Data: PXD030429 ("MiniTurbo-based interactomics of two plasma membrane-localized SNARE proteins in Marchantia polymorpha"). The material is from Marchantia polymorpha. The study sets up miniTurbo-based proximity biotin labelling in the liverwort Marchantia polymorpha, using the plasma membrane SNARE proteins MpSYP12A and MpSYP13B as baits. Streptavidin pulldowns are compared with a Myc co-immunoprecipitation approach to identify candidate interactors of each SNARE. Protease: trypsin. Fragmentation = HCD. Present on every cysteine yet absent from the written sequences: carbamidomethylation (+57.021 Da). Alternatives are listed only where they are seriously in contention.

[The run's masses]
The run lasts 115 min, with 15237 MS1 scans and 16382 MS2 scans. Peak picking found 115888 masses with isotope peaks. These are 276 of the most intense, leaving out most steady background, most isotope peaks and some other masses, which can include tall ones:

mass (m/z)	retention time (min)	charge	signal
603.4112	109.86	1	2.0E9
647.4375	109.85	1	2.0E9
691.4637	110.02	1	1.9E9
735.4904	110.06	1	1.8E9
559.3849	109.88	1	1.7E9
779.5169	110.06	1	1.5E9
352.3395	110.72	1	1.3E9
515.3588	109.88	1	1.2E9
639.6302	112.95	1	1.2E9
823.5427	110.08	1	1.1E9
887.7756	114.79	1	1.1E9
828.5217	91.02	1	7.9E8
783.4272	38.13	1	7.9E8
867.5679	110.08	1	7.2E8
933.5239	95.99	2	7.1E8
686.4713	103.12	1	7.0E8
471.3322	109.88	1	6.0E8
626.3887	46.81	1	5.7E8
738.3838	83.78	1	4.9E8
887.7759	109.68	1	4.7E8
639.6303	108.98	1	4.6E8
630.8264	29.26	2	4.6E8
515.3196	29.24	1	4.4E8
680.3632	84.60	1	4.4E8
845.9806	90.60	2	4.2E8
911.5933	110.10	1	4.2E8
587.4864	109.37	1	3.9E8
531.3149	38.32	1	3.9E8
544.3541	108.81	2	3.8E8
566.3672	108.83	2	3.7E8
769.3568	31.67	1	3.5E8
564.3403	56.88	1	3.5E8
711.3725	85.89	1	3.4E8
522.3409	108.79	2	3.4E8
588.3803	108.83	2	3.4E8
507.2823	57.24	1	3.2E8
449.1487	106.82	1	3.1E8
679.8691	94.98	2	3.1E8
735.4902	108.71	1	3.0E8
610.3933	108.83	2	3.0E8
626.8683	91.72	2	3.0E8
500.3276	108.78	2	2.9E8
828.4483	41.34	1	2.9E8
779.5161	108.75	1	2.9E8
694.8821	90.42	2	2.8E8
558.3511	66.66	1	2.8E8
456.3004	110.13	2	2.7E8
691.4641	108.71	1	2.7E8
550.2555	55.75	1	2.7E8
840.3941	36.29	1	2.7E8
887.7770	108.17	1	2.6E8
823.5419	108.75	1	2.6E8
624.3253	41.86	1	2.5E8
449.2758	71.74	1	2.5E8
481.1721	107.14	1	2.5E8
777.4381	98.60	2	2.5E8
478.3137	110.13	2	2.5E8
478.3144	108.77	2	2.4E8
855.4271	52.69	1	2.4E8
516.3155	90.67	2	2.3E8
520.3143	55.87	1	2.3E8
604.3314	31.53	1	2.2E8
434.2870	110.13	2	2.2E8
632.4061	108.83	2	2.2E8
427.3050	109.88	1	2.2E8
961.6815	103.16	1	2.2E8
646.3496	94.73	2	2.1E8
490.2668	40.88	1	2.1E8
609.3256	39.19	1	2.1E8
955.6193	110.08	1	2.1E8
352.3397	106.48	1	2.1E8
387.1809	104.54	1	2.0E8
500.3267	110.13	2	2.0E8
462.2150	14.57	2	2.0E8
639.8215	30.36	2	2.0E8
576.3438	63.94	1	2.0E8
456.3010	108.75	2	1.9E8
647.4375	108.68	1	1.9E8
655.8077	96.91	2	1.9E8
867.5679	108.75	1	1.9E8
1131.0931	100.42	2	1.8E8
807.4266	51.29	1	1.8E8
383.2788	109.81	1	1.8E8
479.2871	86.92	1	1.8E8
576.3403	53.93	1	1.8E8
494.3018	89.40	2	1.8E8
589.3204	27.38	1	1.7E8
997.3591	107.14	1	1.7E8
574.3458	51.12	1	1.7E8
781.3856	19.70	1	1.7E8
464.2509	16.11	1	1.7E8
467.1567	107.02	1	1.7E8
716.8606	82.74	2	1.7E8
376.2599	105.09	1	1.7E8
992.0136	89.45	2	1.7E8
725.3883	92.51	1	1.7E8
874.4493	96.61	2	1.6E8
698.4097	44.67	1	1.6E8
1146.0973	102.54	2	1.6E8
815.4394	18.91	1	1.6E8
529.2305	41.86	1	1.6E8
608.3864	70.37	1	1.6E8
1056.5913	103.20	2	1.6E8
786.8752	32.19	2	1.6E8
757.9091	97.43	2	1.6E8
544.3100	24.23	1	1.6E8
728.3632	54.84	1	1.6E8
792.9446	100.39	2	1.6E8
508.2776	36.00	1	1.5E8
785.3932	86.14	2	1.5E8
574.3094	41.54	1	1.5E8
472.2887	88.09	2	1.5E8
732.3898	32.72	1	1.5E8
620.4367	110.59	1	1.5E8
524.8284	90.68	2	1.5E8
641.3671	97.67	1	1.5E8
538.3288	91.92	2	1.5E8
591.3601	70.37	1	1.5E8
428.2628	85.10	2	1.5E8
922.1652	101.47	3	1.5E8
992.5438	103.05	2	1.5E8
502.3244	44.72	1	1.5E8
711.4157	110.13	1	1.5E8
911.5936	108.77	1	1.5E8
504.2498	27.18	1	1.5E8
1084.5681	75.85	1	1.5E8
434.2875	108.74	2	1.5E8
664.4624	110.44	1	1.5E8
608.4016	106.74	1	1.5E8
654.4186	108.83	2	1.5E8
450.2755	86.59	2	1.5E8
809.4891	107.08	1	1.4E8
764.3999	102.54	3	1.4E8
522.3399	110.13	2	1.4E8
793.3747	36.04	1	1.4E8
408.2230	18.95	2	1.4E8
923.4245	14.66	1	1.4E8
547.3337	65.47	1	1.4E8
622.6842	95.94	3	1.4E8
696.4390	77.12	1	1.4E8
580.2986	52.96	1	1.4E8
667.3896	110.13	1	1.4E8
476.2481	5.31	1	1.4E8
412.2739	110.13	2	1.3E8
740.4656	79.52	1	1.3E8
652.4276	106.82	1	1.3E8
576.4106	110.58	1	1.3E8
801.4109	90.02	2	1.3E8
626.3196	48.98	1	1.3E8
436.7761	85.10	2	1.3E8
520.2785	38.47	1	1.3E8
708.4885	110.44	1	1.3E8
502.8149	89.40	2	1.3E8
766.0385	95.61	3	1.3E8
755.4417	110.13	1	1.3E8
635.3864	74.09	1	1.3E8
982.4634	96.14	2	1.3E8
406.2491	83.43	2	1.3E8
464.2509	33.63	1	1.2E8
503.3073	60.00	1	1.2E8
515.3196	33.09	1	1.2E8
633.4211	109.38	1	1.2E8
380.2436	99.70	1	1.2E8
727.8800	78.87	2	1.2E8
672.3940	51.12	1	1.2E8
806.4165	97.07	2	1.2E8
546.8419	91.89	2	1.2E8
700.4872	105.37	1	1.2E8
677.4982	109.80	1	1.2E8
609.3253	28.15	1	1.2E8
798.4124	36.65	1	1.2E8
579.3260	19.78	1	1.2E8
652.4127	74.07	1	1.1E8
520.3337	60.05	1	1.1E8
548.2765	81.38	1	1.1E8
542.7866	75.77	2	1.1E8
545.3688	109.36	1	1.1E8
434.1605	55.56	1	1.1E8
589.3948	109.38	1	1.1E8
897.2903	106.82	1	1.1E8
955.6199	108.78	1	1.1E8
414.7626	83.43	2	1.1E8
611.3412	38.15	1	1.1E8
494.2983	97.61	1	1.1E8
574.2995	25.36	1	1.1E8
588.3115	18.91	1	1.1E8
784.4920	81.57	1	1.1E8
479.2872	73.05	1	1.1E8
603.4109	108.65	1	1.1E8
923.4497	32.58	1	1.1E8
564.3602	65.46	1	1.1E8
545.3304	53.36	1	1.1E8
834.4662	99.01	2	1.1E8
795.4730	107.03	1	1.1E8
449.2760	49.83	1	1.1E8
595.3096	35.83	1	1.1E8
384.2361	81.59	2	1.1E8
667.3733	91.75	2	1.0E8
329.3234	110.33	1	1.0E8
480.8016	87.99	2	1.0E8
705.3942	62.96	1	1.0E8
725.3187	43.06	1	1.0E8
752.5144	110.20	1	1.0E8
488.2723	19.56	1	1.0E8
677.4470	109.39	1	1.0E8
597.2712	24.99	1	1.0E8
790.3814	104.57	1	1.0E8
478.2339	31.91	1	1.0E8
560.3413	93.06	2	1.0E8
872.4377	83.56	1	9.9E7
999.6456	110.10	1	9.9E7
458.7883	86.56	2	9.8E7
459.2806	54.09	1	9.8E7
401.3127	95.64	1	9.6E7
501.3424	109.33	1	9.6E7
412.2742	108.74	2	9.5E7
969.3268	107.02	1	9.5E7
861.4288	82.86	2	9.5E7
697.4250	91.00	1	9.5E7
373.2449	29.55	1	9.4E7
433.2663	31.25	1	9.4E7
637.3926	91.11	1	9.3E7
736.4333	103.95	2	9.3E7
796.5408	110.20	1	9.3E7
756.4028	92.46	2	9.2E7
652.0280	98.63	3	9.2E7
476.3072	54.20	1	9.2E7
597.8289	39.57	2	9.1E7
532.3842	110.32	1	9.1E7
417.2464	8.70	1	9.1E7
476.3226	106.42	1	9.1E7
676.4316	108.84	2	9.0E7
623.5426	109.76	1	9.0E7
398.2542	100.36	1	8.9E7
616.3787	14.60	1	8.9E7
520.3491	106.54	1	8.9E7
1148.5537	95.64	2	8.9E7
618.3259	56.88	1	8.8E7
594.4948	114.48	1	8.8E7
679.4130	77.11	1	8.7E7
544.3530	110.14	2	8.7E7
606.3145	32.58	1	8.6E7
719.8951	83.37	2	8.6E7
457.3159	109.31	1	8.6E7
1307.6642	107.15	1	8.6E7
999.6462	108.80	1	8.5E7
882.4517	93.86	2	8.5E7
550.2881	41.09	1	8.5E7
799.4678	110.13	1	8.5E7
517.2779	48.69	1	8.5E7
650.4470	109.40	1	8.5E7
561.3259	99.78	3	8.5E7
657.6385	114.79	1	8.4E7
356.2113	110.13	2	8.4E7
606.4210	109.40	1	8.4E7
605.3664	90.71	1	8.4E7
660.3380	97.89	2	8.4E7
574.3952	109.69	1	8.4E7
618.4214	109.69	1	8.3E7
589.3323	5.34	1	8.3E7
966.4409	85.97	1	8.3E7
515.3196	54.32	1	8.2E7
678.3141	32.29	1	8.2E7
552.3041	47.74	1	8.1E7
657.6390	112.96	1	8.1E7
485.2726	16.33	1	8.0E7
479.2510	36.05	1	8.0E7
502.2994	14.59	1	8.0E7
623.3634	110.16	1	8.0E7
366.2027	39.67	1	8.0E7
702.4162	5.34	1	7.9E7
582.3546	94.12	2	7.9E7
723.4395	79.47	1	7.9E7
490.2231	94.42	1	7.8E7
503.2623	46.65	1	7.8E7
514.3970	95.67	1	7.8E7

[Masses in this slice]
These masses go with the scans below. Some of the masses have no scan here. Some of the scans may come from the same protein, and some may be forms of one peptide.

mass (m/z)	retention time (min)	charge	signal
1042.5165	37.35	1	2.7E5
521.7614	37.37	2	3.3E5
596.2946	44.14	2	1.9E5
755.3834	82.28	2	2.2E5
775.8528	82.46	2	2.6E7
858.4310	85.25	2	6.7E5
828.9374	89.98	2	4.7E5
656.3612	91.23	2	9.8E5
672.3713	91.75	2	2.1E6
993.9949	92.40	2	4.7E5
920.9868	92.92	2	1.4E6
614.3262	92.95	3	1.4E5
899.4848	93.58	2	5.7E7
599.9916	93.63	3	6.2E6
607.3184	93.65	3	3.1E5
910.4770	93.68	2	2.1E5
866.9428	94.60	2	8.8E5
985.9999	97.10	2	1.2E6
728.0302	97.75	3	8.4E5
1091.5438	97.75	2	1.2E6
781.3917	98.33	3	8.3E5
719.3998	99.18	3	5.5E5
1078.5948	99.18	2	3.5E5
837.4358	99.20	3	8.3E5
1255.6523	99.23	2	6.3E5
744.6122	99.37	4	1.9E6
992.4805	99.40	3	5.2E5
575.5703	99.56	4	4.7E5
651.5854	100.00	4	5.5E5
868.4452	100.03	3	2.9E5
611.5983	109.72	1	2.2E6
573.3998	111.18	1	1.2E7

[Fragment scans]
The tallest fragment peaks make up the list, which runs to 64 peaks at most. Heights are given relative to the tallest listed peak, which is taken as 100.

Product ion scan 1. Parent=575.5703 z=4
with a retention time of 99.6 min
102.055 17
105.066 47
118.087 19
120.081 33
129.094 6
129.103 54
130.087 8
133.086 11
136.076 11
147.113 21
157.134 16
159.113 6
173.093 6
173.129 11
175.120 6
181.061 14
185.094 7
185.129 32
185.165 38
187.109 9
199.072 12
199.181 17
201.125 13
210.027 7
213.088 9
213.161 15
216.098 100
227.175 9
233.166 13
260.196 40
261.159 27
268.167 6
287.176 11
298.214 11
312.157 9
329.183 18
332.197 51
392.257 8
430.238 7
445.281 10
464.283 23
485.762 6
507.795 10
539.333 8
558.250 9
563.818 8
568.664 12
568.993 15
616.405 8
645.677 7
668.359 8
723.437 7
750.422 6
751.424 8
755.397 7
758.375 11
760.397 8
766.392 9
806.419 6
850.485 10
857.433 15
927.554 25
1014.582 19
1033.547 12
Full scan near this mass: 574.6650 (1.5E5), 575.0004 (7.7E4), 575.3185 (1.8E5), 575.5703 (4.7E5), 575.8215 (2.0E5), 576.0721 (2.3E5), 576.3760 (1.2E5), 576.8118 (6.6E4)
Ion assignments: 147.113 y1 +K, 260.196 y2 +L, 616.405 y5 +IKD, 927.554 y8 +PDV, 464.283 y8^2, 1014.582 y9 +S, 507.795 y9^2, 216.098 b2 +SQ, 329.183 b3 +L, 129.103 y1-H2O, 130.087 y1-NH3, 199.072 b2-NH3, 312.157 b3-NH3, 668.359 internal-PDVIKD, 102.055 immonium E
Match: SQLVSIKDGQEVSPDVIKDLK with an M+1 precursor [90%]
From: phenylalanine--tRNA ligase (AXG93_4225s1420, A0A176WRT3)

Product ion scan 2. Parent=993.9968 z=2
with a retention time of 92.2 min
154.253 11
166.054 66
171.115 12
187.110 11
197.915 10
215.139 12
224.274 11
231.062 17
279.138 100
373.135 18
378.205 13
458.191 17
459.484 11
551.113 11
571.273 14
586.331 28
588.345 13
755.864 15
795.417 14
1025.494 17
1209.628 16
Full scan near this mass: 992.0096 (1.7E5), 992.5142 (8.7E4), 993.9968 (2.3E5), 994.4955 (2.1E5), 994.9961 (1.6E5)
Ion assignments: 166.054 y1 +M(+15.99), 279.138 y2 +L, 378.205 y3 +V, 1025.494 b10, 1209.628 b12 +IA, 755.864 b15^2 +EGD, 215.139 y2-CH4SO, 373.135 internal-AEGD
Match: GQDIRPVGSDIAEGDVVLM(+15.99) [90%]
From: Molybdopterin biosynthesis protein CNX1 (AXG93_4295s1190, A0A176WB58)

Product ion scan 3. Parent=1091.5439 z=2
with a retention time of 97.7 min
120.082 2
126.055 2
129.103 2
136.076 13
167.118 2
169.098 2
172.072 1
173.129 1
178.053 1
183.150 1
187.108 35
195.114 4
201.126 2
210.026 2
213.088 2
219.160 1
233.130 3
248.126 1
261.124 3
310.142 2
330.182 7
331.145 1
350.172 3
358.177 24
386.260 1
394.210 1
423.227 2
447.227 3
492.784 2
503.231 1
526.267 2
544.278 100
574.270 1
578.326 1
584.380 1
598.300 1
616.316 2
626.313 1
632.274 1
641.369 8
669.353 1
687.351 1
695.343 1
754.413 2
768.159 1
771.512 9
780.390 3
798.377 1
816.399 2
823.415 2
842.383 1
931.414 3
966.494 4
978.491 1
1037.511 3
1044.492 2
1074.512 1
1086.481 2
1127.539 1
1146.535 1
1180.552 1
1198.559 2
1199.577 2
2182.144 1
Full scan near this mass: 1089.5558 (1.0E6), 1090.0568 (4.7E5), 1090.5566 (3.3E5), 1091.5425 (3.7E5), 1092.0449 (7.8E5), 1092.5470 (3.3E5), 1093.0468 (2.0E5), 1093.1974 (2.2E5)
Ion assignments: 187.108 y2 +PA, 350.172 y3 +Y, 447.227 y4 +P, 544.278 y5 +P, 754.413 y7 +PL, 966.494 y9 +PD, 503.231 b5, 616.316 b6 +L, 687.351 b7 +A, 816.399 b8 +E, 931.414 b9 +D, 1044.492 b10 +L, 169.098 y2-H2O, 167.118 b2-H2O, 598.300 b6-H2O, 798.377 b8-H2O, 1127.539 b11-H2O, 1198.559 b12-H2O, 195.114 internal-PP, 213.088 internal-PD, 233.130 internal-PY-CO, 261.124 internal-PY, 310.142 internal-PDP, 331.145 internal-LGC, 358.177 internal-PPY, 423.227 internal-PDPL, 136.076 immonium Y
Match: ALGCTLAEDLTAPDPLPPYPA [99%]
From: Molybdopterin biosynthesis protein CNX1 (AXG93_4295s1190, A0A176WB58)

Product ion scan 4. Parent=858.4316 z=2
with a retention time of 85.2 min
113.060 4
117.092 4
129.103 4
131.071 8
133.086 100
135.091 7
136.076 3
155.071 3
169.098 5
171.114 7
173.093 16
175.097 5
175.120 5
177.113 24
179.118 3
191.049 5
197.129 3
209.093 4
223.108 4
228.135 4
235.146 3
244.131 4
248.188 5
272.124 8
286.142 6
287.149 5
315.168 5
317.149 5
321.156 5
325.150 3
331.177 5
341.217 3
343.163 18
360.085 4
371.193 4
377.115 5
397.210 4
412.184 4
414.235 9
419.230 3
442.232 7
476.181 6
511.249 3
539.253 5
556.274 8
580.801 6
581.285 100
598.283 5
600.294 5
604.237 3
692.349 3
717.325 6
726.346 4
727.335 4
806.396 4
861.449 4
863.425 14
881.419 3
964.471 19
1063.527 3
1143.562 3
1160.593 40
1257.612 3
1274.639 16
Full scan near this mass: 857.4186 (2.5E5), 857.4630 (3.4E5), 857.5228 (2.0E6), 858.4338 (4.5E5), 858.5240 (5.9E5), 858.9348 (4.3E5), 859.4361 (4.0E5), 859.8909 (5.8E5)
Ion assignments: 806.396 y7, 863.425 y8 +G, 964.471 y9 +T, 1160.593 y11 +PV, 580.801 y11^2, 1274.639 y12 +N, 171.114 b2 +VA, 286.142 b3 +D, 343.163 b4 +G, 442.232 b5 +V, 556.274 b6 +N, 1143.562 y11-NH3, 1257.612 y12-NH3, 325.150 b4-H2O, 539.253 b6-NH3, 315.168 a4, 414.235 a5, 272.124 internal-DGV
Match: VADGVNPVTGNSTRDTL [99%]
From: Uncharacterized protein (AXG93_517s1360, A0A176VJY3)

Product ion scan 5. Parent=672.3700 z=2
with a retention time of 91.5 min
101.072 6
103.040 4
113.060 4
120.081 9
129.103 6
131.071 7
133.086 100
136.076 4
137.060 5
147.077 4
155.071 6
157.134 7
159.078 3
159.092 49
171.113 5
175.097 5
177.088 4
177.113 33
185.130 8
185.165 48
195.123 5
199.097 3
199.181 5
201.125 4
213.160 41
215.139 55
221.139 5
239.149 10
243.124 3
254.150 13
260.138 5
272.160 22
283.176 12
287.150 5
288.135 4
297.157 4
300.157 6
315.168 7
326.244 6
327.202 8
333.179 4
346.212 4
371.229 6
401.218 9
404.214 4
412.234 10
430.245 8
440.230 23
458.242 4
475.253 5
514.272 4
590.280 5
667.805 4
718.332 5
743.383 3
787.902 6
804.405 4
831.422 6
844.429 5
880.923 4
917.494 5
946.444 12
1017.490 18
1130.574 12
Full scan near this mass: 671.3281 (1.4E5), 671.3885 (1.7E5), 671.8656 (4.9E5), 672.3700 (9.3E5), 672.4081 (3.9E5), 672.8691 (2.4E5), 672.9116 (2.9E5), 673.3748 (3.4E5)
Ion assignments: 333.179 y3 +GEK, 404.214 y4 +A, 475.253 y5 +A, 590.280 y6 +D, 718.332 y7 +Q, 831.422 y8 +I, 946.444 y9 +D, 1017.490 y10 +A, 1130.574 y11 +I, 213.160 b2 +VI, 326.244 b3 +I, 129.103 y1-H2O, 315.168 y3-H2O, 185.165 a2, 300.157 internal-IAD, 101.072 immonium Q
Match: VIIADIQDAAGEK with an M+1 precursor [90%]
From: Uncharacterized protein (Mp_3g24690, A0AAF6B4F5)

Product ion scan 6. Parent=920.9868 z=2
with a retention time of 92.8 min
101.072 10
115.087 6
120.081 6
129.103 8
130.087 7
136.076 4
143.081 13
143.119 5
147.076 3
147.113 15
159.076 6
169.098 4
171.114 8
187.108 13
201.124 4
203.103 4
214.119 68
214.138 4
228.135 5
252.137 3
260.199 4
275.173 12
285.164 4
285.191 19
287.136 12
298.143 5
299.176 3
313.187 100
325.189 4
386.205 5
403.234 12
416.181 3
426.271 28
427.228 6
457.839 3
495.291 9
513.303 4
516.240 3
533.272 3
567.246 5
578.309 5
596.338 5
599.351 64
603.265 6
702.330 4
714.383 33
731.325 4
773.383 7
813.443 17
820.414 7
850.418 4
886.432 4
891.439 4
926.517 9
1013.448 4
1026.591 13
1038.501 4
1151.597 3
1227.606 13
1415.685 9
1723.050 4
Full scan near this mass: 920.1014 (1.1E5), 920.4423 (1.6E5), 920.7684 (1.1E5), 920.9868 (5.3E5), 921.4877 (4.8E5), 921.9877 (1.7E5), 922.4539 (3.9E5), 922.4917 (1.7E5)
Ion assignments: 147.113 y1 +K, 275.173 y3 +GA, 403.234 y4 +Q, 599.351 y6 +PV, 714.383 y7 +D, 813.443 y8 +V, 926.517 y9 +L, 1227.606 y12 +GDE, 1415.685 y14 +ST, 143.081 b1 +(+43.01)-V, 214.119 b2 +A, 313.187 b3 +V, 426.271 b4 +L, 513.303 b5 +S, 129.103 y1-H2O, 130.087 y1-NH3, 201.124 y2-NH3, 386.205 y4-NH3, 495.291 b5-H2O, 596.338 b6-H2O, 115.087 a1, 285.191 a3, 143.119 internal-AV-CO, 159.076 internal-TG, 171.114 internal-AV, 228.135 internal-VQ, 325.189 internal-PVQ, 101.072 immonium Q
Match: (+43.01)-VAVLSTGDELVDPVQGAK [90%]
From: Molybdopterin biosynthesis protein CNX1 (AXG93_4295s1190, A0A176WB58)

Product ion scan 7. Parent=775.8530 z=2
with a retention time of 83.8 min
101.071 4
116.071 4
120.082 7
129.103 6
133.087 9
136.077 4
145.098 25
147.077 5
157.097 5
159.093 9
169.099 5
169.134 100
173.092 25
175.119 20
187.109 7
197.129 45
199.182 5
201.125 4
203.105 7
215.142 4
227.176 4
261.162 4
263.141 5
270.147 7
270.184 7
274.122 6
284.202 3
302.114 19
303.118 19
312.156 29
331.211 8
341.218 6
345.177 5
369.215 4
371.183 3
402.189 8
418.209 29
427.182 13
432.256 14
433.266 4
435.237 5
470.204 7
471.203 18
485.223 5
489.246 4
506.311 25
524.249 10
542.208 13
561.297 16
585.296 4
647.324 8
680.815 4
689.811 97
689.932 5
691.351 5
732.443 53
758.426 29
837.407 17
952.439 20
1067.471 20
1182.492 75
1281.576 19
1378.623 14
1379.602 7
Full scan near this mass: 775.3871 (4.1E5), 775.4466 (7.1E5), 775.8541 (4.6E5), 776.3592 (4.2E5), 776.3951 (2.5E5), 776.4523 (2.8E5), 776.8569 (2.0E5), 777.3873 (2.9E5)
Ion assignments: 175.119 y1 +R, 331.211 y3 +GV, 432.256 y4 +T, 561.297 y5 +E, 837.407 y7 +FE, 952.439 y8 +D, 1067.471 y9 +D, 1182.492 y10 +D, 1281.576 y11 +V, 1378.623 y12 +P, 689.811 y12^2, 173.092 b2 +TA, 270.147 b3 +P, 369.215 b4 +V, 680.815 y12-H2O^2, 145.098 a2, 341.218 a4, 129.103 internal-GV-CO, 157.097 internal-GV, 169.099 internal-AP, 169.134 internal-PV-CO, 197.129 internal-PV, 312.156 internal-PVD, 427.182 internal-PVDD, 542.208 internal-PVDDD, 120.082 immonium F
Match: TAPVDDDFEETGVR [99%]
From: Molybdopterin biosynthesis protein CNX1 (AXG93_4295s1190, A0A176WB58)

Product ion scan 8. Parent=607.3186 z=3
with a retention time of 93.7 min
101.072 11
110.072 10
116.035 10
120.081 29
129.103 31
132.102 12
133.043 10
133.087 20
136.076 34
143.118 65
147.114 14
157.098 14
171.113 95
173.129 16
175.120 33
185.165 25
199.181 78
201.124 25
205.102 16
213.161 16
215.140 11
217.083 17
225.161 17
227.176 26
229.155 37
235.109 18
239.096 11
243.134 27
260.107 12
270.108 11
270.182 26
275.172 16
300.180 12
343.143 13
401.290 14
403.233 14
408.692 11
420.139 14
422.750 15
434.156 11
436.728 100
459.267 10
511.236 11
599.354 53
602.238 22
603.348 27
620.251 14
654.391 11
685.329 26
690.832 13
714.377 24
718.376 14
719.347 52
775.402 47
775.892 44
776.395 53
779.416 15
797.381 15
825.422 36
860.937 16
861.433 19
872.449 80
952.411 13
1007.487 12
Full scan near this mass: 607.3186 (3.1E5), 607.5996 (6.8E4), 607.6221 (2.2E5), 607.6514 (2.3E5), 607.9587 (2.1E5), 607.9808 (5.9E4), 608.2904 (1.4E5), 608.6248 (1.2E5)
Relative to scan 6, this peptide measures about 21.03 Da lighter. The peaks in common include scan 6's y1, y3, y4, y6 and y7.
Ion assignments: 147.114 y1 +K, 275.172 y3 +GA, 403.233 y4 +Q, 599.354 y6 +PV, 300.180 y6^2, 714.377 y7 +D, 719.347 y14^2, 775.892 y15^2 +L, 825.422 y16^2 +V, 860.937 y17^2 +A, 171.113 b2 +VA, 270.182 b3 +V, 129.103 y1-H2O, 201.124 y2-NH3, 143.118 a2, 101.072 immonium Q, 776.395 y15^2 isotope, 861.433 y17^2 isotope
Match: VAVLSTGDELVDPVQGAK plus a sodium ion in place of a proton (+21.982 Da), site not determined [90%]
From: Molybdopterin biosynthesis protein CNX1 (AXG93_4295s1190, A0A176WB58)

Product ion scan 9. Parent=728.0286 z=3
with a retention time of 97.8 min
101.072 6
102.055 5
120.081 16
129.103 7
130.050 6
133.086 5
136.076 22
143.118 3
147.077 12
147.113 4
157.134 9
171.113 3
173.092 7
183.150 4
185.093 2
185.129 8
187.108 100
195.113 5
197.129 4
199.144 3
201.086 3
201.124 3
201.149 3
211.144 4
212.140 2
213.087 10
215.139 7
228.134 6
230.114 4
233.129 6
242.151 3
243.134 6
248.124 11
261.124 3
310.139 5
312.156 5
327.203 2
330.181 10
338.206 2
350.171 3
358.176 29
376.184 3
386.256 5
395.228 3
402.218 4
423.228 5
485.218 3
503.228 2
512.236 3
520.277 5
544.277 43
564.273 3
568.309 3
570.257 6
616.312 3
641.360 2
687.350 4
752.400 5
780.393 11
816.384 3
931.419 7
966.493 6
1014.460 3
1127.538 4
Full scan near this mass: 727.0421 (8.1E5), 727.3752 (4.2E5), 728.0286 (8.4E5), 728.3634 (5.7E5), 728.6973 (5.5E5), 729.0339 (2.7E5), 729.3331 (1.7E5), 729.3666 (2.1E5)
The same neutral mass as scan 3, at another charge and at about the same time. The peaks in common include scan 3's b5, b6, b7, b9, y2, y3, y5 and y9.
Ion assignments: 187.108 y2 +PA, 350.171 y3 +Y, 544.277 y5 +PP, 966.493 y9, 185.129 b2 +AL, 242.151 b3 +G, 503.228 b5 +CT, 616.312 b6 +L, 687.350 b7 +A, 931.419 b9 +ED, 485.218 b5-H2O, 1127.538 b11-H2O, 157.134 a2, 143.118 internal-LG-CO, 171.113 internal-LG, 173.092 internal-TA, 183.150 internal-PL-CO, 185.093 internal-PD-CO, 195.113 internal-PP, 197.129 internal-TL-H2O, 201.086 internal-AE, 211.144 internal-PL, 213.087 internal-PD, 215.139 internal-TL, 233.129 internal-PY-CO, 261.124 internal-PY, 310.139 internal-PDP, 358.176 internal-PPY, 423.228 internal-PDPL, 520.277 internal-PDPLP, 568.309 internal-PLPPY, 102.055 immonium E, 136.076 immonium Y
Match: ALGCTLAEDLTAPDPLPPYPA [99%]
From: Molybdopterin biosynthesis protein CNX1 (AXG93_4295s1190, A0A176WB58)

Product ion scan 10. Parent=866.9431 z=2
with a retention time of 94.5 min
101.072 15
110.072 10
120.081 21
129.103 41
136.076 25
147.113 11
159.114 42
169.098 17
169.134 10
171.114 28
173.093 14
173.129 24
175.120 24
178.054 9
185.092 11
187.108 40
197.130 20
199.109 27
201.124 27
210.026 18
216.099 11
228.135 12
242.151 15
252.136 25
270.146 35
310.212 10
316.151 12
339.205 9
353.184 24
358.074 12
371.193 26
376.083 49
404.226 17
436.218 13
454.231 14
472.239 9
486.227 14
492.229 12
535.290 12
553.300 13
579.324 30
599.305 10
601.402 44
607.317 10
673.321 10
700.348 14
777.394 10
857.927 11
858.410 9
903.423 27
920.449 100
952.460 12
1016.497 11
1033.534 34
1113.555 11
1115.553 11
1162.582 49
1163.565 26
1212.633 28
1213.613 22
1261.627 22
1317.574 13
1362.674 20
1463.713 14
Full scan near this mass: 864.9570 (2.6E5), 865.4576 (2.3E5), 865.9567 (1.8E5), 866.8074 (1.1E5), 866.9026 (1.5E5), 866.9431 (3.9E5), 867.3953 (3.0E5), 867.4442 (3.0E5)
Ion assignments: 175.120 y1 +R, 579.324 y4 +YLQ, 920.449 y7 +PED, 1033.534 y8 +L, 1162.582 y9 +E, 1261.627 y10 +V, 1362.674 y11 +T, 1463.713 y12 +T, 199.109 b2 +TP, 270.146 b3 +A, 371.193 b4 +T, 472.239 b5 +T, 700.348 b7 +VE, 903.423 y7-NH3, 1016.497 y8-NH3, 252.136 b3-H2O, 353.184 b4-H2O, 454.231 b5-H2O, 553.300 b6-H2O, 171.114 a2, 242.151 a3, 857.927 precursor-H2O^2, 169.098 internal-PA, 173.093 internal-AT, 173.129 internal-TV-CO, 201.124 internal-TV, 599.305 internal-PATTVE, 101.072 immonium Q, 136.076 immonium Y
Match: TPATTVELPEDYLQR [99%]
From: phenylalanine--tRNA ligase (AXG93_4225s1420, A0A176WRT3)

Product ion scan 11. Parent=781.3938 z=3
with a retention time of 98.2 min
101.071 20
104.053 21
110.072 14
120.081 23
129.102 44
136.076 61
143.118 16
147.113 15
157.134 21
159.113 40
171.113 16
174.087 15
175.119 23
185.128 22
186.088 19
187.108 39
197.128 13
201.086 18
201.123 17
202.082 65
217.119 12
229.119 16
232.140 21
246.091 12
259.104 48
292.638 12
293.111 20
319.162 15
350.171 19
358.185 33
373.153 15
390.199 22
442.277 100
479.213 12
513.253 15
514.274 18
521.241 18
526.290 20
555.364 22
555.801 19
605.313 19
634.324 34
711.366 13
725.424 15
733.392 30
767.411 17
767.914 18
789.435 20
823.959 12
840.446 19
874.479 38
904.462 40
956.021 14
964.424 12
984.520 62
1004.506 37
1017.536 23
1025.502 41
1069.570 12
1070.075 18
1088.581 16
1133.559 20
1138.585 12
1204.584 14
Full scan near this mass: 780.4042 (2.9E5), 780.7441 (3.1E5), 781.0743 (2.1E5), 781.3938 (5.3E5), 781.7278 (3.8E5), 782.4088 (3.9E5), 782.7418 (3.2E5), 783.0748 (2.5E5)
Against scan 2, the neutral mass is about 355.18 Da heavier. Shared peaks include that scan's b10. Moved by the same mass: scan 2's y1 to 521.241 (y5 here), y2 to 634.324 (y6 here), y3 to 733.392 (y7 here).
Ion assignments: 147.113 y1 +K, 319.162 y3 +GD, 390.199 y4 +A, 521.241 y5 +M, 634.324 y6 +L, 733.392 y7 +V, 1004.506 y10 +GDV, 1133.559 y11 +E, 1204.584 y12 +A, 186.088 b2 +GQ, 1025.502 b10, 513.253 b10^2, 1138.585 b11 +I, 605.313 b12^2 +A, 129.102 y1-H2O, 101.071 immonium Q, 104.053 immonium M
Match: GQDIRPVGSDIAEGDVVLMAGDK [99%]
From: Molybdopterin biosynthesis protein CNX1 (AXG93_4295s1190, A0A176WB58)

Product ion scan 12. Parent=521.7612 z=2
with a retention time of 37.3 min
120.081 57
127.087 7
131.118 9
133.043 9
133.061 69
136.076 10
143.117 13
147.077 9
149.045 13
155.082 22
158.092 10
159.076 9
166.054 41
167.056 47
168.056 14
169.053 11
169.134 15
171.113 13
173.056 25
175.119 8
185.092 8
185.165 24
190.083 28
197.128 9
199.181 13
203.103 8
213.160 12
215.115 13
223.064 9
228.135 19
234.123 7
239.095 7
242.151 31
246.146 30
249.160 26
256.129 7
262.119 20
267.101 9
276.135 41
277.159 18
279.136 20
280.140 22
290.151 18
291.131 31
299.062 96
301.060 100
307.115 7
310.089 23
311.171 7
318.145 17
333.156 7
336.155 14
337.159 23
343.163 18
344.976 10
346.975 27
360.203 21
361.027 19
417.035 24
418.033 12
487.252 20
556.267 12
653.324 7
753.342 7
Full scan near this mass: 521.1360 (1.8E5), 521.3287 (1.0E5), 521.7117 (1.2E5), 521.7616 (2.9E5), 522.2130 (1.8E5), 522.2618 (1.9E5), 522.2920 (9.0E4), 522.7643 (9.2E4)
Against scan 4, this peptide measures about 673.34 Da lighter. Shared peaks include that scan's b2, b4 and b6. Moved by the same mass: scan 4's y8 to 190.083 (y2 here), y9 to 291.131 (y3 here), y11 to 487.252 (y5 here).
Ion assignments: 133.061 y1 +N, 190.083 y2 +G, 291.131 y3 +T, 487.252 y5 +PV, 171.113 b2 +VA, 343.163 b4 +DG, 556.267 b6 +VN, 653.324 b7 +P, 173.056 y2-NH3, 143.117 a2
Match: VADGVNPVTGN [99%]
From: Uncharacterized protein (AXG93_517s1360, A0A176VJY3)

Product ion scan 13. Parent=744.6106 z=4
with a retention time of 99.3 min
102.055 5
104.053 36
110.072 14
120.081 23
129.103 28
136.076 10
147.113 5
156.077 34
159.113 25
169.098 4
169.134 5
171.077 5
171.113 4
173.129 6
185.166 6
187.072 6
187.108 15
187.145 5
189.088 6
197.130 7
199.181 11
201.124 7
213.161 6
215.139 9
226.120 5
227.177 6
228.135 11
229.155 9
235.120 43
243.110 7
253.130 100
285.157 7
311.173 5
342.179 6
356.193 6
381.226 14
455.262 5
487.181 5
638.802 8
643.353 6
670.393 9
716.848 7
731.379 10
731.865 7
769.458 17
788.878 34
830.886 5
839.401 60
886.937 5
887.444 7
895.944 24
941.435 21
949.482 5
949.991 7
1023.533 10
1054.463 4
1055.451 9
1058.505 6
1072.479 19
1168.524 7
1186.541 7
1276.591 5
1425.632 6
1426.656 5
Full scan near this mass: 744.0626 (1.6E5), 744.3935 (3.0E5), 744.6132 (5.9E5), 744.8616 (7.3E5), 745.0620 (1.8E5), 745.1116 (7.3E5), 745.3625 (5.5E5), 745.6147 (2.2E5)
Ion assignments: 156.077 y1 +H, 253.130 y2 +P, 381.226 y3 +K, 643.353 y5 +YV, 1276.591 y11, 638.802 y11^2, 716.848 y13^2 +GV, 788.878 y15^2 +SG, 839.401 y16^2 +T, 895.944 y17^2 +I, 228.135 b2 +IN, 285.157 b3 +G, 356.193 b4 +A, 455.262 b5 +V, 941.435 b10, 1072.479 b11 +M, 235.120 y2-H2O, 830.886 y16-NH3^2, 886.937 y17-H2O^2, 1054.463 b11-H2O, 1055.451 b11-NH3, 1168.524 b12-NH3, 159.113 internal-VS-CO, 169.098 internal-VS-H2O, 171.077 internal-TS-H2O, 171.113 internal-AV, 187.072 internal-AD, 187.108 internal-VS, 187.145 internal-IT-CO, 189.088 internal-TS, 197.130 internal-IT-H2O, 199.181 internal-LI-CO, 215.139 internal-IT, 227.177 internal-LI, 243.110 internal-NGA, 342.179 internal-NGAV, 104.053 immonium M, 110.072 immonium H, 136.076 immonium Y, 887.444 y17-H2O^2 isotope
Match: INGAVNADADMLITSGGVSMGDKDYVKPH [99%]
From: Molybdopterin biosynthesis protein CNX1 (AXG93_4295s1190, A0A176WB58)

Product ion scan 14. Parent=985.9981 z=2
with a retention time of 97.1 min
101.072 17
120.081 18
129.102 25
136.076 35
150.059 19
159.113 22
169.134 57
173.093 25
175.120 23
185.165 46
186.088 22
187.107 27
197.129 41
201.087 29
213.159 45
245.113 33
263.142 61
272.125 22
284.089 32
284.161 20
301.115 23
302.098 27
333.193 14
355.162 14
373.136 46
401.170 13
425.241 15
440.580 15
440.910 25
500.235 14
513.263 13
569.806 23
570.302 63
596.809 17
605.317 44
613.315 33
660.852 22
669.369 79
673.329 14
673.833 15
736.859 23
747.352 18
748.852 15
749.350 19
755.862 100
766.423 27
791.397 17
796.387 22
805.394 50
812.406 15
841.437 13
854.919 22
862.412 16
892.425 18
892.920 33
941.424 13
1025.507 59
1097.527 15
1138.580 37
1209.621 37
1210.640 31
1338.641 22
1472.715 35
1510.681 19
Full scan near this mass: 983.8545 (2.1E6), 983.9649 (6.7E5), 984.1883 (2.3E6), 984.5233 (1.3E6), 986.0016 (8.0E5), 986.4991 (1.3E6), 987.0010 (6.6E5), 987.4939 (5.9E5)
Against scan 2, this peptide measures about 16.00 Da lighter. The peaks in common include that scan's b10, b12 and b15^2. Moved by the same mass: scan 2's y1 to 150.059, y2 to 263.142.
Ion assignments: 150.059 y1 +M, 263.142 y2 +L, 186.088 b2 +GQ, 301.115 b3 +D, 570.302 b5 +IR, 766.423 b7 +PV, 1025.507 b10 +GSD, 513.263 b10^2, 1138.580 b11 +I, 569.806 b11^2, 1209.621 b12 +A, 605.317 b12^2, 755.862 b15^2 +EGD, 805.394 b16^2 +V, 854.919 b17^2 +V, 284.089 b3-NH3, 596.809 b12-NH3^2, 747.352 b15-NH3^2, 796.387 b16-H2O^2, 272.125 internal-GDV, 302.098 internal-EGD, 373.136 internal-AEGD, 401.170 internal-EGDV, 101.072 immonium Q
Match: GQDIRPVGSDIAEGDVVLM [99%]
From: Molybdopterin biosynthesis protein CNX1 (AXG93_4295s1190, A0A176WB58)

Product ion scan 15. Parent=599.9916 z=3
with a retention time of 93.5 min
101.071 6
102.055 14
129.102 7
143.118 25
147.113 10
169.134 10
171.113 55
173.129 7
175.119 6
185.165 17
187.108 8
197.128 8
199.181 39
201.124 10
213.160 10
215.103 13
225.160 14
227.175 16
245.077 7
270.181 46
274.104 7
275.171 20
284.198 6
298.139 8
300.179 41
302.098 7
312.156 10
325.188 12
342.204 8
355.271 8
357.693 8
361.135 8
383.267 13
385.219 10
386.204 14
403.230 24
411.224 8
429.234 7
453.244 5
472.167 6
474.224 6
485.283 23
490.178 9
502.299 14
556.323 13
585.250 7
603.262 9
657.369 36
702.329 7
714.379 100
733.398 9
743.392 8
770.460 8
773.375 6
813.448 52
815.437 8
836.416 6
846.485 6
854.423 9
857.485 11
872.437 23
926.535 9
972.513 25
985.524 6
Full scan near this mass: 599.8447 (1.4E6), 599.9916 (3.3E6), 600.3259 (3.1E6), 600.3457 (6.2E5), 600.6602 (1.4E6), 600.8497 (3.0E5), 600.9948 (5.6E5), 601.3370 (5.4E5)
Relative to scan 8, this peptide measures about 21.98 Da lighter. Shared peaks include scan 8's b2, b3, y1, y3, y4, y6^2 and y7.
Ion assignments: 147.113 y1 +K, 275.171 y3 +GA, 403.230 y4 +Q, 502.299 y5 +V, 300.179 y6^2 +P, 714.379 y7 +D, 357.693 y7^2, 813.448 y8 +V, 926.535 y9 +L, 171.113 b2 +VA, 270.181 b3 +V, 383.267 b4 +L, 743.392 b8, 872.437 b9 +E, 985.524 b10 +L, 129.102 y1-H2O, 201.124 y2-NH3, 385.219 y4-H2O, 386.204 y4-NH3, 854.423 b9-H2O, 143.118 a2, 355.271 a4, 169.134 internal-PV-CO, 185.165 internal-VL-CO, 187.108 internal-VD-CO, 197.128 internal-PV, 213.160 internal-VL, 215.103 internal-VD, 245.077 internal-DE, 274.104 internal-TGD, 284.198 internal-AVL, 302.098 internal-GDE, 312.156 internal-VDP, 325.188 internal-PVQ, 361.135 internal-STGD, 411.224 internal-VDPV, 453.244 internal-PVQGA, 101.071 immonium Q, 102.055 immonium E
Match: VAVLSTGDELVDPVQGAK [99%]
From: Molybdopterin biosynthesis protein CNX1 (AXG93_4295s1190, A0A176WB58)
Probably co-isolated: LLDSLTAPGGVR, charge 2, m/z 599.84; its peaks: 175.119 y1, 227.175 b2, 342.204 b3, 429.234 b4, 485.283 y5, 556.323 y6, 657.369 y7, 857.485 y9, 972.513 y10

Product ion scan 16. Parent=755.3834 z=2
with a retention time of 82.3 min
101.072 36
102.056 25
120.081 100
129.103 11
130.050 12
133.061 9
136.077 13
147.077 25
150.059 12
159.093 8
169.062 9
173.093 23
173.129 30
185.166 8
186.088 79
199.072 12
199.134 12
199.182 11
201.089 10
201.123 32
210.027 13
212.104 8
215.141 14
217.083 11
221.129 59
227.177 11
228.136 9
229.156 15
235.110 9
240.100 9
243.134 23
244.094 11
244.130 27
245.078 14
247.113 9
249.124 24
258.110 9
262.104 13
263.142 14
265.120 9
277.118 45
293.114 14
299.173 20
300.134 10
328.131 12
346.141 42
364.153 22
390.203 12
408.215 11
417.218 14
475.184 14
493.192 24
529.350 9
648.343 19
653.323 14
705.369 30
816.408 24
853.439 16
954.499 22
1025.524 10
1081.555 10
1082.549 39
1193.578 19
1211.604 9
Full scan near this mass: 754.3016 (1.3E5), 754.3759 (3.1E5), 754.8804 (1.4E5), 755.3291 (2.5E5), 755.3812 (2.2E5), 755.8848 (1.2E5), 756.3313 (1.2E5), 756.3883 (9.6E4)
Ion assignments: 653.323 y6, 853.439 y8 +VT, 954.499 y9 +T, 1025.524 y10 +A, 1082.549 y11 +G, 1211.604 y12 +E, 186.088 b2 +AN, 299.173 b3 +L, 129.103 y1-H2O, 1193.578 y12-H2O, 169.062 b2-NH3, 240.100 internal-EGA-H2O, 258.110 internal-EGA, 102.056 immonium E, 120.081 immonium F
Match: ANLEGATVTGNTSFK [99%]
From: Uncharacterized protein (AXG93_517s1360, A0A176VJY3)

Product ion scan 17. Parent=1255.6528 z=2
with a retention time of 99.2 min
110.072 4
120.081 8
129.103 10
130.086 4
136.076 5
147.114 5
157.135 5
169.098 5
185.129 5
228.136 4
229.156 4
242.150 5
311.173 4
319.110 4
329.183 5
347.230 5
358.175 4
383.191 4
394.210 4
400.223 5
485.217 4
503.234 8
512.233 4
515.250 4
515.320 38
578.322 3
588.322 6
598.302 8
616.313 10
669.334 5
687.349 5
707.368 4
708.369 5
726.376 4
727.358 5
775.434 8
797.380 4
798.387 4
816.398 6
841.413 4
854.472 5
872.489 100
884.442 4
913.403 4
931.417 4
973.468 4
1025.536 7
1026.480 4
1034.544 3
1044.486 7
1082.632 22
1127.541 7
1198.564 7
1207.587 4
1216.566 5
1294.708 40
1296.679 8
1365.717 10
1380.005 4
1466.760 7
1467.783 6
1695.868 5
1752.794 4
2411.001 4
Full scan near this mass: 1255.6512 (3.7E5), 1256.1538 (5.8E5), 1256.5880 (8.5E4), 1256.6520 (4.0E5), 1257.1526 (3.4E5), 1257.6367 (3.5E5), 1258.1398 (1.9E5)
Relative to scan 3, the neutral mass is about 328.22 Da heavier. Shared peaks include scan 3's b5, b6, b7, b8, b9 and b10. Moved by the same mass: that scan's y2 to 515.320 (y5 here), y4 to 775.434 (y7 here), y5 to 872.489 (y8 here), y7 to 1082.632 (y10 here), y9 to 1294.708 (y12 here).
Ion assignments: 147.114 y1 +K, 347.230 y3 +SI, 515.320 y5 +PA, 775.434 y7 +PY, 872.489 y8 +P, 1082.632 y10 +PL, 1294.708 y12 +PD, 1365.717 y13 +A, 1466.760 y14 +T, 185.129 b2 +AL, 242.150 b3 +G, 503.234 b5 +CT, 616.313 b6 +L, 687.349 b7 +A, 816.398 b8 +E, 931.417 b9 +D, 1044.486 b10 +L, 1216.566 b12 +TA, 129.103 y1-H2O, 130.086 y1-NH3, 854.472 y8-H2O, 485.217 b5-H2O, 598.302 b6-H2O, 669.334 b7-H2O, 798.387 b8-H2O, 913.403 b9-H2O, 1026.480 b10-H2O, 1127.541 b11-H2O, 1198.564 b12-H2O, 157.135 a2, 588.322 a6, 169.098 internal-AP, 319.110 internal-GCT, 358.175 internal-PPY, 136.076 immonium Y
Match: ALGCTLAEDLTAPDPLPPYPASIK [99%]
From: Molybdopterin biosynthesis protein CNX1 (AXG93_4295s1190, A0A176WB58)

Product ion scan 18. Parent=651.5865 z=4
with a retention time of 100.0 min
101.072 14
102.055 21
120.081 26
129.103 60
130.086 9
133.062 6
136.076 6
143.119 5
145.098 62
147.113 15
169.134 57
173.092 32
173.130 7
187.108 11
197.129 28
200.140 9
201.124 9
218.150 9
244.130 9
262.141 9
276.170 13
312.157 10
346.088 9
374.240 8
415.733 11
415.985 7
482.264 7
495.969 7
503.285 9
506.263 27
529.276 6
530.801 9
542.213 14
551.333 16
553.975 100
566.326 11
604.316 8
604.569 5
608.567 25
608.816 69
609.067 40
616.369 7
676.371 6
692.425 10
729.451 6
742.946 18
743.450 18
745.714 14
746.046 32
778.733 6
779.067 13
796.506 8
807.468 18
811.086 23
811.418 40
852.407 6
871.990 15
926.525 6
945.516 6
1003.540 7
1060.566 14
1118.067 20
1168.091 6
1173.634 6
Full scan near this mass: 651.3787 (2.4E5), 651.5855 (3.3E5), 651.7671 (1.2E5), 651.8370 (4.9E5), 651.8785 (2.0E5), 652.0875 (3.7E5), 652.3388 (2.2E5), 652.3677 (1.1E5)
Ion assignments: 147.113 y1 +K, 218.150 y2 +A, 374.240 y4 +GV, 503.285 y5 +E, 616.369 y6 +L, 729.451 y7 +I, 692.425 y13^2, 742.946 y14^2 +T, 807.468 y15^2 +E, 871.990 y16^2 +E, 945.516 y17^2 +F, 1118.067 y20^2 +DDD, 745.714 y20^3, 778.733 y21^3 +V, 811.086 y22^3 +P, 608.567 y22^4, 173.092 b2 +TA, 129.103 y1-H2O, 130.086 y1-NH3, 200.140 y2-H2O, 201.124 y2-NH3, 926.525 y9-NH3, 145.098 a2, 312.157 internal-PVD, 346.088 internal-DDD, 542.213 internal-PVDDD, 102.055 immonium E, 120.081 immonium F, 608.816 y22^4 isotope, 609.067 y22^4 2nd isotope, 743.450 y14^2 isotope, 746.046 y20^3 isotope, 779.067 y21^3 isotope, 811.418 y22^3 isotope
Match: TAPVDDDFEETGVRKVDILEGVAK [99%]
From: Molybdopterin biosynthesis protein CNX1 (AXG93_4295s1190, A0A176WB58)

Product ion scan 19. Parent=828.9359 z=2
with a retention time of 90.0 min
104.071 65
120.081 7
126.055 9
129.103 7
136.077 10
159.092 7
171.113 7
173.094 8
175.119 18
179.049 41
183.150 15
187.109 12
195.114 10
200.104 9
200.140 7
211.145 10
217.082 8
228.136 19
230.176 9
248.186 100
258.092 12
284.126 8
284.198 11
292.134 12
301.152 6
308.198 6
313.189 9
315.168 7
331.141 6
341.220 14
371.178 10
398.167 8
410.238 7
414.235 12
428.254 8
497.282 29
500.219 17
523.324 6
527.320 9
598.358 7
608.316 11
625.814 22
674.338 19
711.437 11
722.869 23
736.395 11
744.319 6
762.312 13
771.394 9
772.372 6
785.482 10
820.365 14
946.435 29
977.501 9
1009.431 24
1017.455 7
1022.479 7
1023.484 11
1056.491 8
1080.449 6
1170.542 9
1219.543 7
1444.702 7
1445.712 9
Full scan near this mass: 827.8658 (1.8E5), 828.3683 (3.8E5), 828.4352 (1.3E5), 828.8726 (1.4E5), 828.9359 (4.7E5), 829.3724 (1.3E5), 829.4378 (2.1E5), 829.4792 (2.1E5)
Ion assignments: 179.049 y1 +C, 292.134 y2 +I, 946.435 y9, 1017.455 y10 +A, 187.109 b2 +VS, 301.152 b4 +GG, 414.235 b5 +I, 527.320 b6 +I, 711.437 b8 +LA
Match: VSGGIILAPEGINGSIC [99%]
From: Rhodanese domain-containing protein (AXG93_2053s1050, A0A176VR13)

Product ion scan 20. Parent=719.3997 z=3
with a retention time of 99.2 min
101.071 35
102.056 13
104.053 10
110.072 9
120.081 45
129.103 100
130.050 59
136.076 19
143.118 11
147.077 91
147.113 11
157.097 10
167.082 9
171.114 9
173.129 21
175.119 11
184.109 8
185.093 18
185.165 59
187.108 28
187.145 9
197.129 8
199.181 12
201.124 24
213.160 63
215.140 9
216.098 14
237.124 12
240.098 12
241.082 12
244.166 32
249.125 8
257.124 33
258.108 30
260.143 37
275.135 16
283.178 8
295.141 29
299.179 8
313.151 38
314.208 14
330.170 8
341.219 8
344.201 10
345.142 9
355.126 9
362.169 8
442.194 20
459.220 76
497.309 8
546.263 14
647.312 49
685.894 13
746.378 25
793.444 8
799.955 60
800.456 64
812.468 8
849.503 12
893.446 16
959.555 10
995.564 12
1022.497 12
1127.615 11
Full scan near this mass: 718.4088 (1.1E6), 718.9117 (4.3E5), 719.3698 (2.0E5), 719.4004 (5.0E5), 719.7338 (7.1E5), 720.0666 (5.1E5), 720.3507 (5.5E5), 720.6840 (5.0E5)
Ion assignments: 147.077 y1 +Q, 275.135 y2 +Q, 362.169 y3 +S, 459.220 y4 +P, 213.160 b2 +VL, 344.201 b3 +M, 685.894 b13^2, 799.955 b15^2 +ID, 130.050 y1-NH3, 257.124 y2-H2O, 258.108 y2-NH3, 345.142 y3-NH3, 442.194 y4-NH3, 185.165 a2, 283.178 internal-KPG, 295.141 internal-PSQ-H2O, 313.151 internal-PSQ, 101.071 immonium Q, 104.053 immonium M, 120.081 immonium F, 800.456 b15^2 isotope
Match: VLMKPGKPVTFATIDVPSQQ [90%]
From: Molybdopterin biosynthesis protein CNX1 (AXG93_4295s1190, A0A176WB58)

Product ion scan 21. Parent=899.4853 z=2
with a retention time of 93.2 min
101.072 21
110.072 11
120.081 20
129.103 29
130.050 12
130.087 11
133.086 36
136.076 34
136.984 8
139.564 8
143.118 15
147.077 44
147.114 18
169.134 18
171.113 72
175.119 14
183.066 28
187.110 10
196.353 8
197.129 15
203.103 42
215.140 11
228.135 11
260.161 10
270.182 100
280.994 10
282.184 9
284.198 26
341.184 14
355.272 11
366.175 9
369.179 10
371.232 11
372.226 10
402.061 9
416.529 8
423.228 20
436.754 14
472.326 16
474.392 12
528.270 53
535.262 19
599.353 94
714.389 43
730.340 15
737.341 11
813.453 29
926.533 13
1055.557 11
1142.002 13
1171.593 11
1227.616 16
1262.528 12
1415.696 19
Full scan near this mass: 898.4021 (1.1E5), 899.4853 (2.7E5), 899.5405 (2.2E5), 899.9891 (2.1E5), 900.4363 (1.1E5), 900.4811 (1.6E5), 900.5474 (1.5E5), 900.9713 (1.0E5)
Same neutral mass as scan 15, in a different charge state and at about the same time. Recurring here: scan 15's b2, b3, y1, y7, y8 and y9.
Ion assignments: 147.114 y1 +K, 599.353 y6, 714.389 y7 +D, 813.453 y8 +V, 926.533 y9 +L, 1055.557 y10 +E, 1227.616 y12 +GD, 1415.696 y14 +ST, 171.113 b2 +VA, 270.182 b3 +V, 129.103 y1-H2O, 130.087 y1-NH3, 143.118 a2, 284.198 internal-AVL, 371.232 internal-AVLS, 101.072 immonium Q
Match: VAVLSTGDELVDPVQGAK [99%]
From: Molybdopterin biosynthesis protein CNX1 (AXG93_4295s1190, A0A176WB58)

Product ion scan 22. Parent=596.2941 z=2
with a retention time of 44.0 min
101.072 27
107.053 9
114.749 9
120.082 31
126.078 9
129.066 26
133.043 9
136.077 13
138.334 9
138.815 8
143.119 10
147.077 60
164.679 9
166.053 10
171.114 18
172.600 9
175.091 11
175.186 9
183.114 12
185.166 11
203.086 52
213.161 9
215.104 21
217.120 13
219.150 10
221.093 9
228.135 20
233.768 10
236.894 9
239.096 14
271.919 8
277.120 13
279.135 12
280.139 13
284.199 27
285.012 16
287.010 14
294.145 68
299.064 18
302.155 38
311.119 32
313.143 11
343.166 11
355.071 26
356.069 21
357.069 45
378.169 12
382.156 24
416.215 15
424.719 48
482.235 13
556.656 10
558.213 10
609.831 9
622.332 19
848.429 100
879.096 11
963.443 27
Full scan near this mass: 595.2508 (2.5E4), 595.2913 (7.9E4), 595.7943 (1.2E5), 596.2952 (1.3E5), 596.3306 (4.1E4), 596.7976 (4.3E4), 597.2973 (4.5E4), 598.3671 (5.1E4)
Ion assignments: 622.332 y5, 848.429 y7 +PE, 424.719 y7^2, 482.235 y8^2 +D, 129.066 b2 +GA, 228.135 b3 +V, 343.166 b4 +D, 101.072 a2, 120.082 immonium F
Match: GAVDPETQAFR with an M+1 precursor [45%]; alternatively another sequence or form [55%]
From: Rhodanese domain-containing protein (AXG93_2053s1050, A0A176VR13), if the peptide is right

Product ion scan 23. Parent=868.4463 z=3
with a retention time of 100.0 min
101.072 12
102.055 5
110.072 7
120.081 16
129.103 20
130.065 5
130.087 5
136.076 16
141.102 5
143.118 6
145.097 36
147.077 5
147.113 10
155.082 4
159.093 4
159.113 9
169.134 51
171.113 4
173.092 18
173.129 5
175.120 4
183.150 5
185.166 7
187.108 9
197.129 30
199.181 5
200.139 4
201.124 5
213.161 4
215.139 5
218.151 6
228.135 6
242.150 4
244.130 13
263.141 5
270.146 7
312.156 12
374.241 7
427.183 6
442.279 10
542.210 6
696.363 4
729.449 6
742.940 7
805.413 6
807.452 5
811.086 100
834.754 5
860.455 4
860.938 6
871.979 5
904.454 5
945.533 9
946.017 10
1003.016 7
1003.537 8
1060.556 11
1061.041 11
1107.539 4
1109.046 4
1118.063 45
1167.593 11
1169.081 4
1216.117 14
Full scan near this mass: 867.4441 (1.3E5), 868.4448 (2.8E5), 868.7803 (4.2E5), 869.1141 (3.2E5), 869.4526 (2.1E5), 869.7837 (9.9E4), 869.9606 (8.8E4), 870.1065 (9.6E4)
The same neutral mass as scan 18, at another charge and at about the same time. The peaks in common include scan 18's y4, y7, y14^2, y15^2, y16^2, y17^2, y20^2 and y22^3.
Ion assignments: 147.113 y1 +K, 218.151 y2 +A, 159.113 y3^2 +V, 374.241 y4 +G, 729.449 y7 +ILE, 742.940 y14^2, 807.452 y15^2 +E, 871.979 y16^2 +E, 945.533 y17^2 +F, 1003.016 y18^2 +D, 1060.556 y19^2 +D, 1118.063 y20^2 +D, 1167.593 y21^2 +V, 1216.117 y22^2 +P, 811.086 y22^3, 173.092 b2 +TA, 270.146 b3 +P, 129.103 y1-H2O, 130.087 y1-NH3, 200.139 y2-H2O, 201.124 y2-NH3, 1109.046 y20-H2O^2, 155.082 b2-H2O, 145.097 a2, 242.150 a3, 228.135 internal-GVA, 312.156 internal-PVD, 427.183 internal-PVDD, 542.210 internal-PVDDD, 102.055 immonium E, 120.081 immonium F
Match: TAPVDDDFEETGVRKVDILEGVAK [99%]
From: Molybdopterin biosynthesis protein CNX1 (AXG93_4295s1190, A0A176WB58)

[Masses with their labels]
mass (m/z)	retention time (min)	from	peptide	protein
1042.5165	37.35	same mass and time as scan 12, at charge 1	VADGVNPVTGN	Uncharacterized protein (A0A176VJY3)
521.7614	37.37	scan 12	VADGVNPVTGN	Uncharacterized protein (A0A176VJY3)
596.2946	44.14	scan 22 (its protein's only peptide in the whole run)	GAVDPETQAFR with an M+1 precursor (only a guess)	Rhodanese domain-containing protein (A0A176VR13), if the peptide is right (rests on one peptide)
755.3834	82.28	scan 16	ANLEGATVTGNTSFK	Uncharacterized protein (A0A176VJY3)
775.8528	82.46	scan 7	TAPVDDDFEETGVR	Molybdopterin biosynthesis protein CNX1 (A0A176WB58)
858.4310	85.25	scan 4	VADGVNPVTGNSTRDTL	Uncharacterized protein (A0A176VJY3)
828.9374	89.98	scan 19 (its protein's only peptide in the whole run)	VSGGIILAPEGINGSIC	Rhodanese domain-containing protein (A0A176VR13) (rests on one peptide)
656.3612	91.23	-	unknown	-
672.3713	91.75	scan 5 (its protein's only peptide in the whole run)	VIIADIQDAAGEK with an M+1 precursor	Uncharacterized protein (A0AAF6B4F5) (rests on one peptide)
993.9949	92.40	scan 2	GQDIRPVGSDIAEGDVVLM(+15.99)	Molybdopterin biosynthesis protein CNX1 (A0A176WB58)
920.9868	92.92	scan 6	(+43.01)-VAVLSTGDELVDPVQGAK	Molybdopterin biosynthesis protein CNX1 (A0A176WB58)
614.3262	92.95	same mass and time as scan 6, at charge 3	(+43.01)-VAVLSTGDELVDPVQGAK	Molybdopterin biosynthesis protein CNX1 (A0A176WB58)
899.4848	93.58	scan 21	VAVLSTGDELVDPVQGAK	Molybdopterin biosynthesis protein CNX1 (A0A176WB58)
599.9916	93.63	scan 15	VAVLSTGDELVDPVQGAK	Molybdopterin biosynthesis protein CNX1 (A0A176WB58)
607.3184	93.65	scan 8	VAVLSTGDELVDPVQGAK with a sodium ion in place of a proton (+21.982 Da); the site is not settled	Molybdopterin biosynthesis protein CNX1 (A0A176WB58)
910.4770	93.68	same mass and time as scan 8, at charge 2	VAVLSTGDELVDPVQGAK with a sodium ion in place of a proton (+21.982 Da) (unlocalised)	Molybdopterin biosynthesis protein CNX1 (A0A176WB58)
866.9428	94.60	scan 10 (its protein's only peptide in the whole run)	TPATTVELPEDYLQR	phenylalanine--tRNA ligase (A0A176WRT3) (rests on one peptide)
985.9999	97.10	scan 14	GQDIRPVGSDIAEGDVVLM	Molybdopterin biosynthesis protein CNX1 (A0A176WB58)
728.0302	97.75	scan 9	ALGCTLAEDLTAPDPLPPYPA	Molybdopterin biosynthesis protein CNX1 (A0A176WB58)
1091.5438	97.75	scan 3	ALGCTLAEDLTAPDPLPPYPA	Molybdopterin biosynthesis protein CNX1 (A0A176WB58)
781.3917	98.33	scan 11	GQDIRPVGSDIAEGDVVLMAGDK	Molybdopterin biosynthesis protein CNX1 (A0A176WB58)
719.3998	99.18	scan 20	VLMKPGKPVTFATIDVPSQQ	Molybdopterin biosynthesis protein CNX1 (A0A176WB58)
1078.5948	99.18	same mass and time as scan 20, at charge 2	VLMKPGKPVTFATIDVPSQQ	Molybdopterin biosynthesis protein CNX1 (A0A176WB58)
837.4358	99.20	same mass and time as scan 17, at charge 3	ALGCTLAEDLTAPDPLPPYPASIK	Molybdopterin biosynthesis protein CNX1 (A0A176WB58)
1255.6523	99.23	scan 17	ALGCTLAEDLTAPDPLPPYPASIK	Molybdopterin biosynthesis protein CNX1 (A0A176WB58)
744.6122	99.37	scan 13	INGAVNADADMLITSGGVSMGDKDYVKPH	Molybdopterin biosynthesis protein CNX1 (A0A176WB58)
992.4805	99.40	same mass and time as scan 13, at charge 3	INGAVNADADMLITSGGVSMGDKDYVKPH	Molybdopterin biosynthesis protein CNX1 (A0A176WB58)
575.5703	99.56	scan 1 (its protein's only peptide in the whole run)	SQLVSIKDGQEVSPDVIKDLK with an M+1 precursor	phenylalanine--tRNA ligase (A0A176WRT3) (rests on one peptide)
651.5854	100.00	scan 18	TAPVDDDFEETGVRKVDILEGVAK	Molybdopterin biosynthesis protein CNX1 (A0A176WB58)
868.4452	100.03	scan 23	TAPVDDDFEETGVRKVDILEGVAK	Molybdopterin biosynthesis protein CNX1 (A0A176WB58)
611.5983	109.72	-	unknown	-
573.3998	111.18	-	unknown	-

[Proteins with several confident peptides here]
- Scans 1 and 10: 2 peptides of phenylalanine--tRNA ligase (AXG93_4225s1420, A0A176WRT3). These scans cover residues 206-226 and 347-361 of its 562 residues.
- Scans 2, 3, 6, 7, 8, 9, 11, 13, 14, 15, 17, 18, 20, 21 and 23: 9 peptides of Molybdopterin biosynthesis protein CNX1 (AXG93_4295s1190, A0A176WB58). These scans cover residues 45-68, 95-141, 166-183, 225-253 and 265-284 of its 672 residues.
- Scans 4, 12 and 16: 3 peptides of Uncharacterized protein (AXG93_517s1360, A0A176VJY3). These scans cover residues 187-201 and 226-242 of its 246 residues.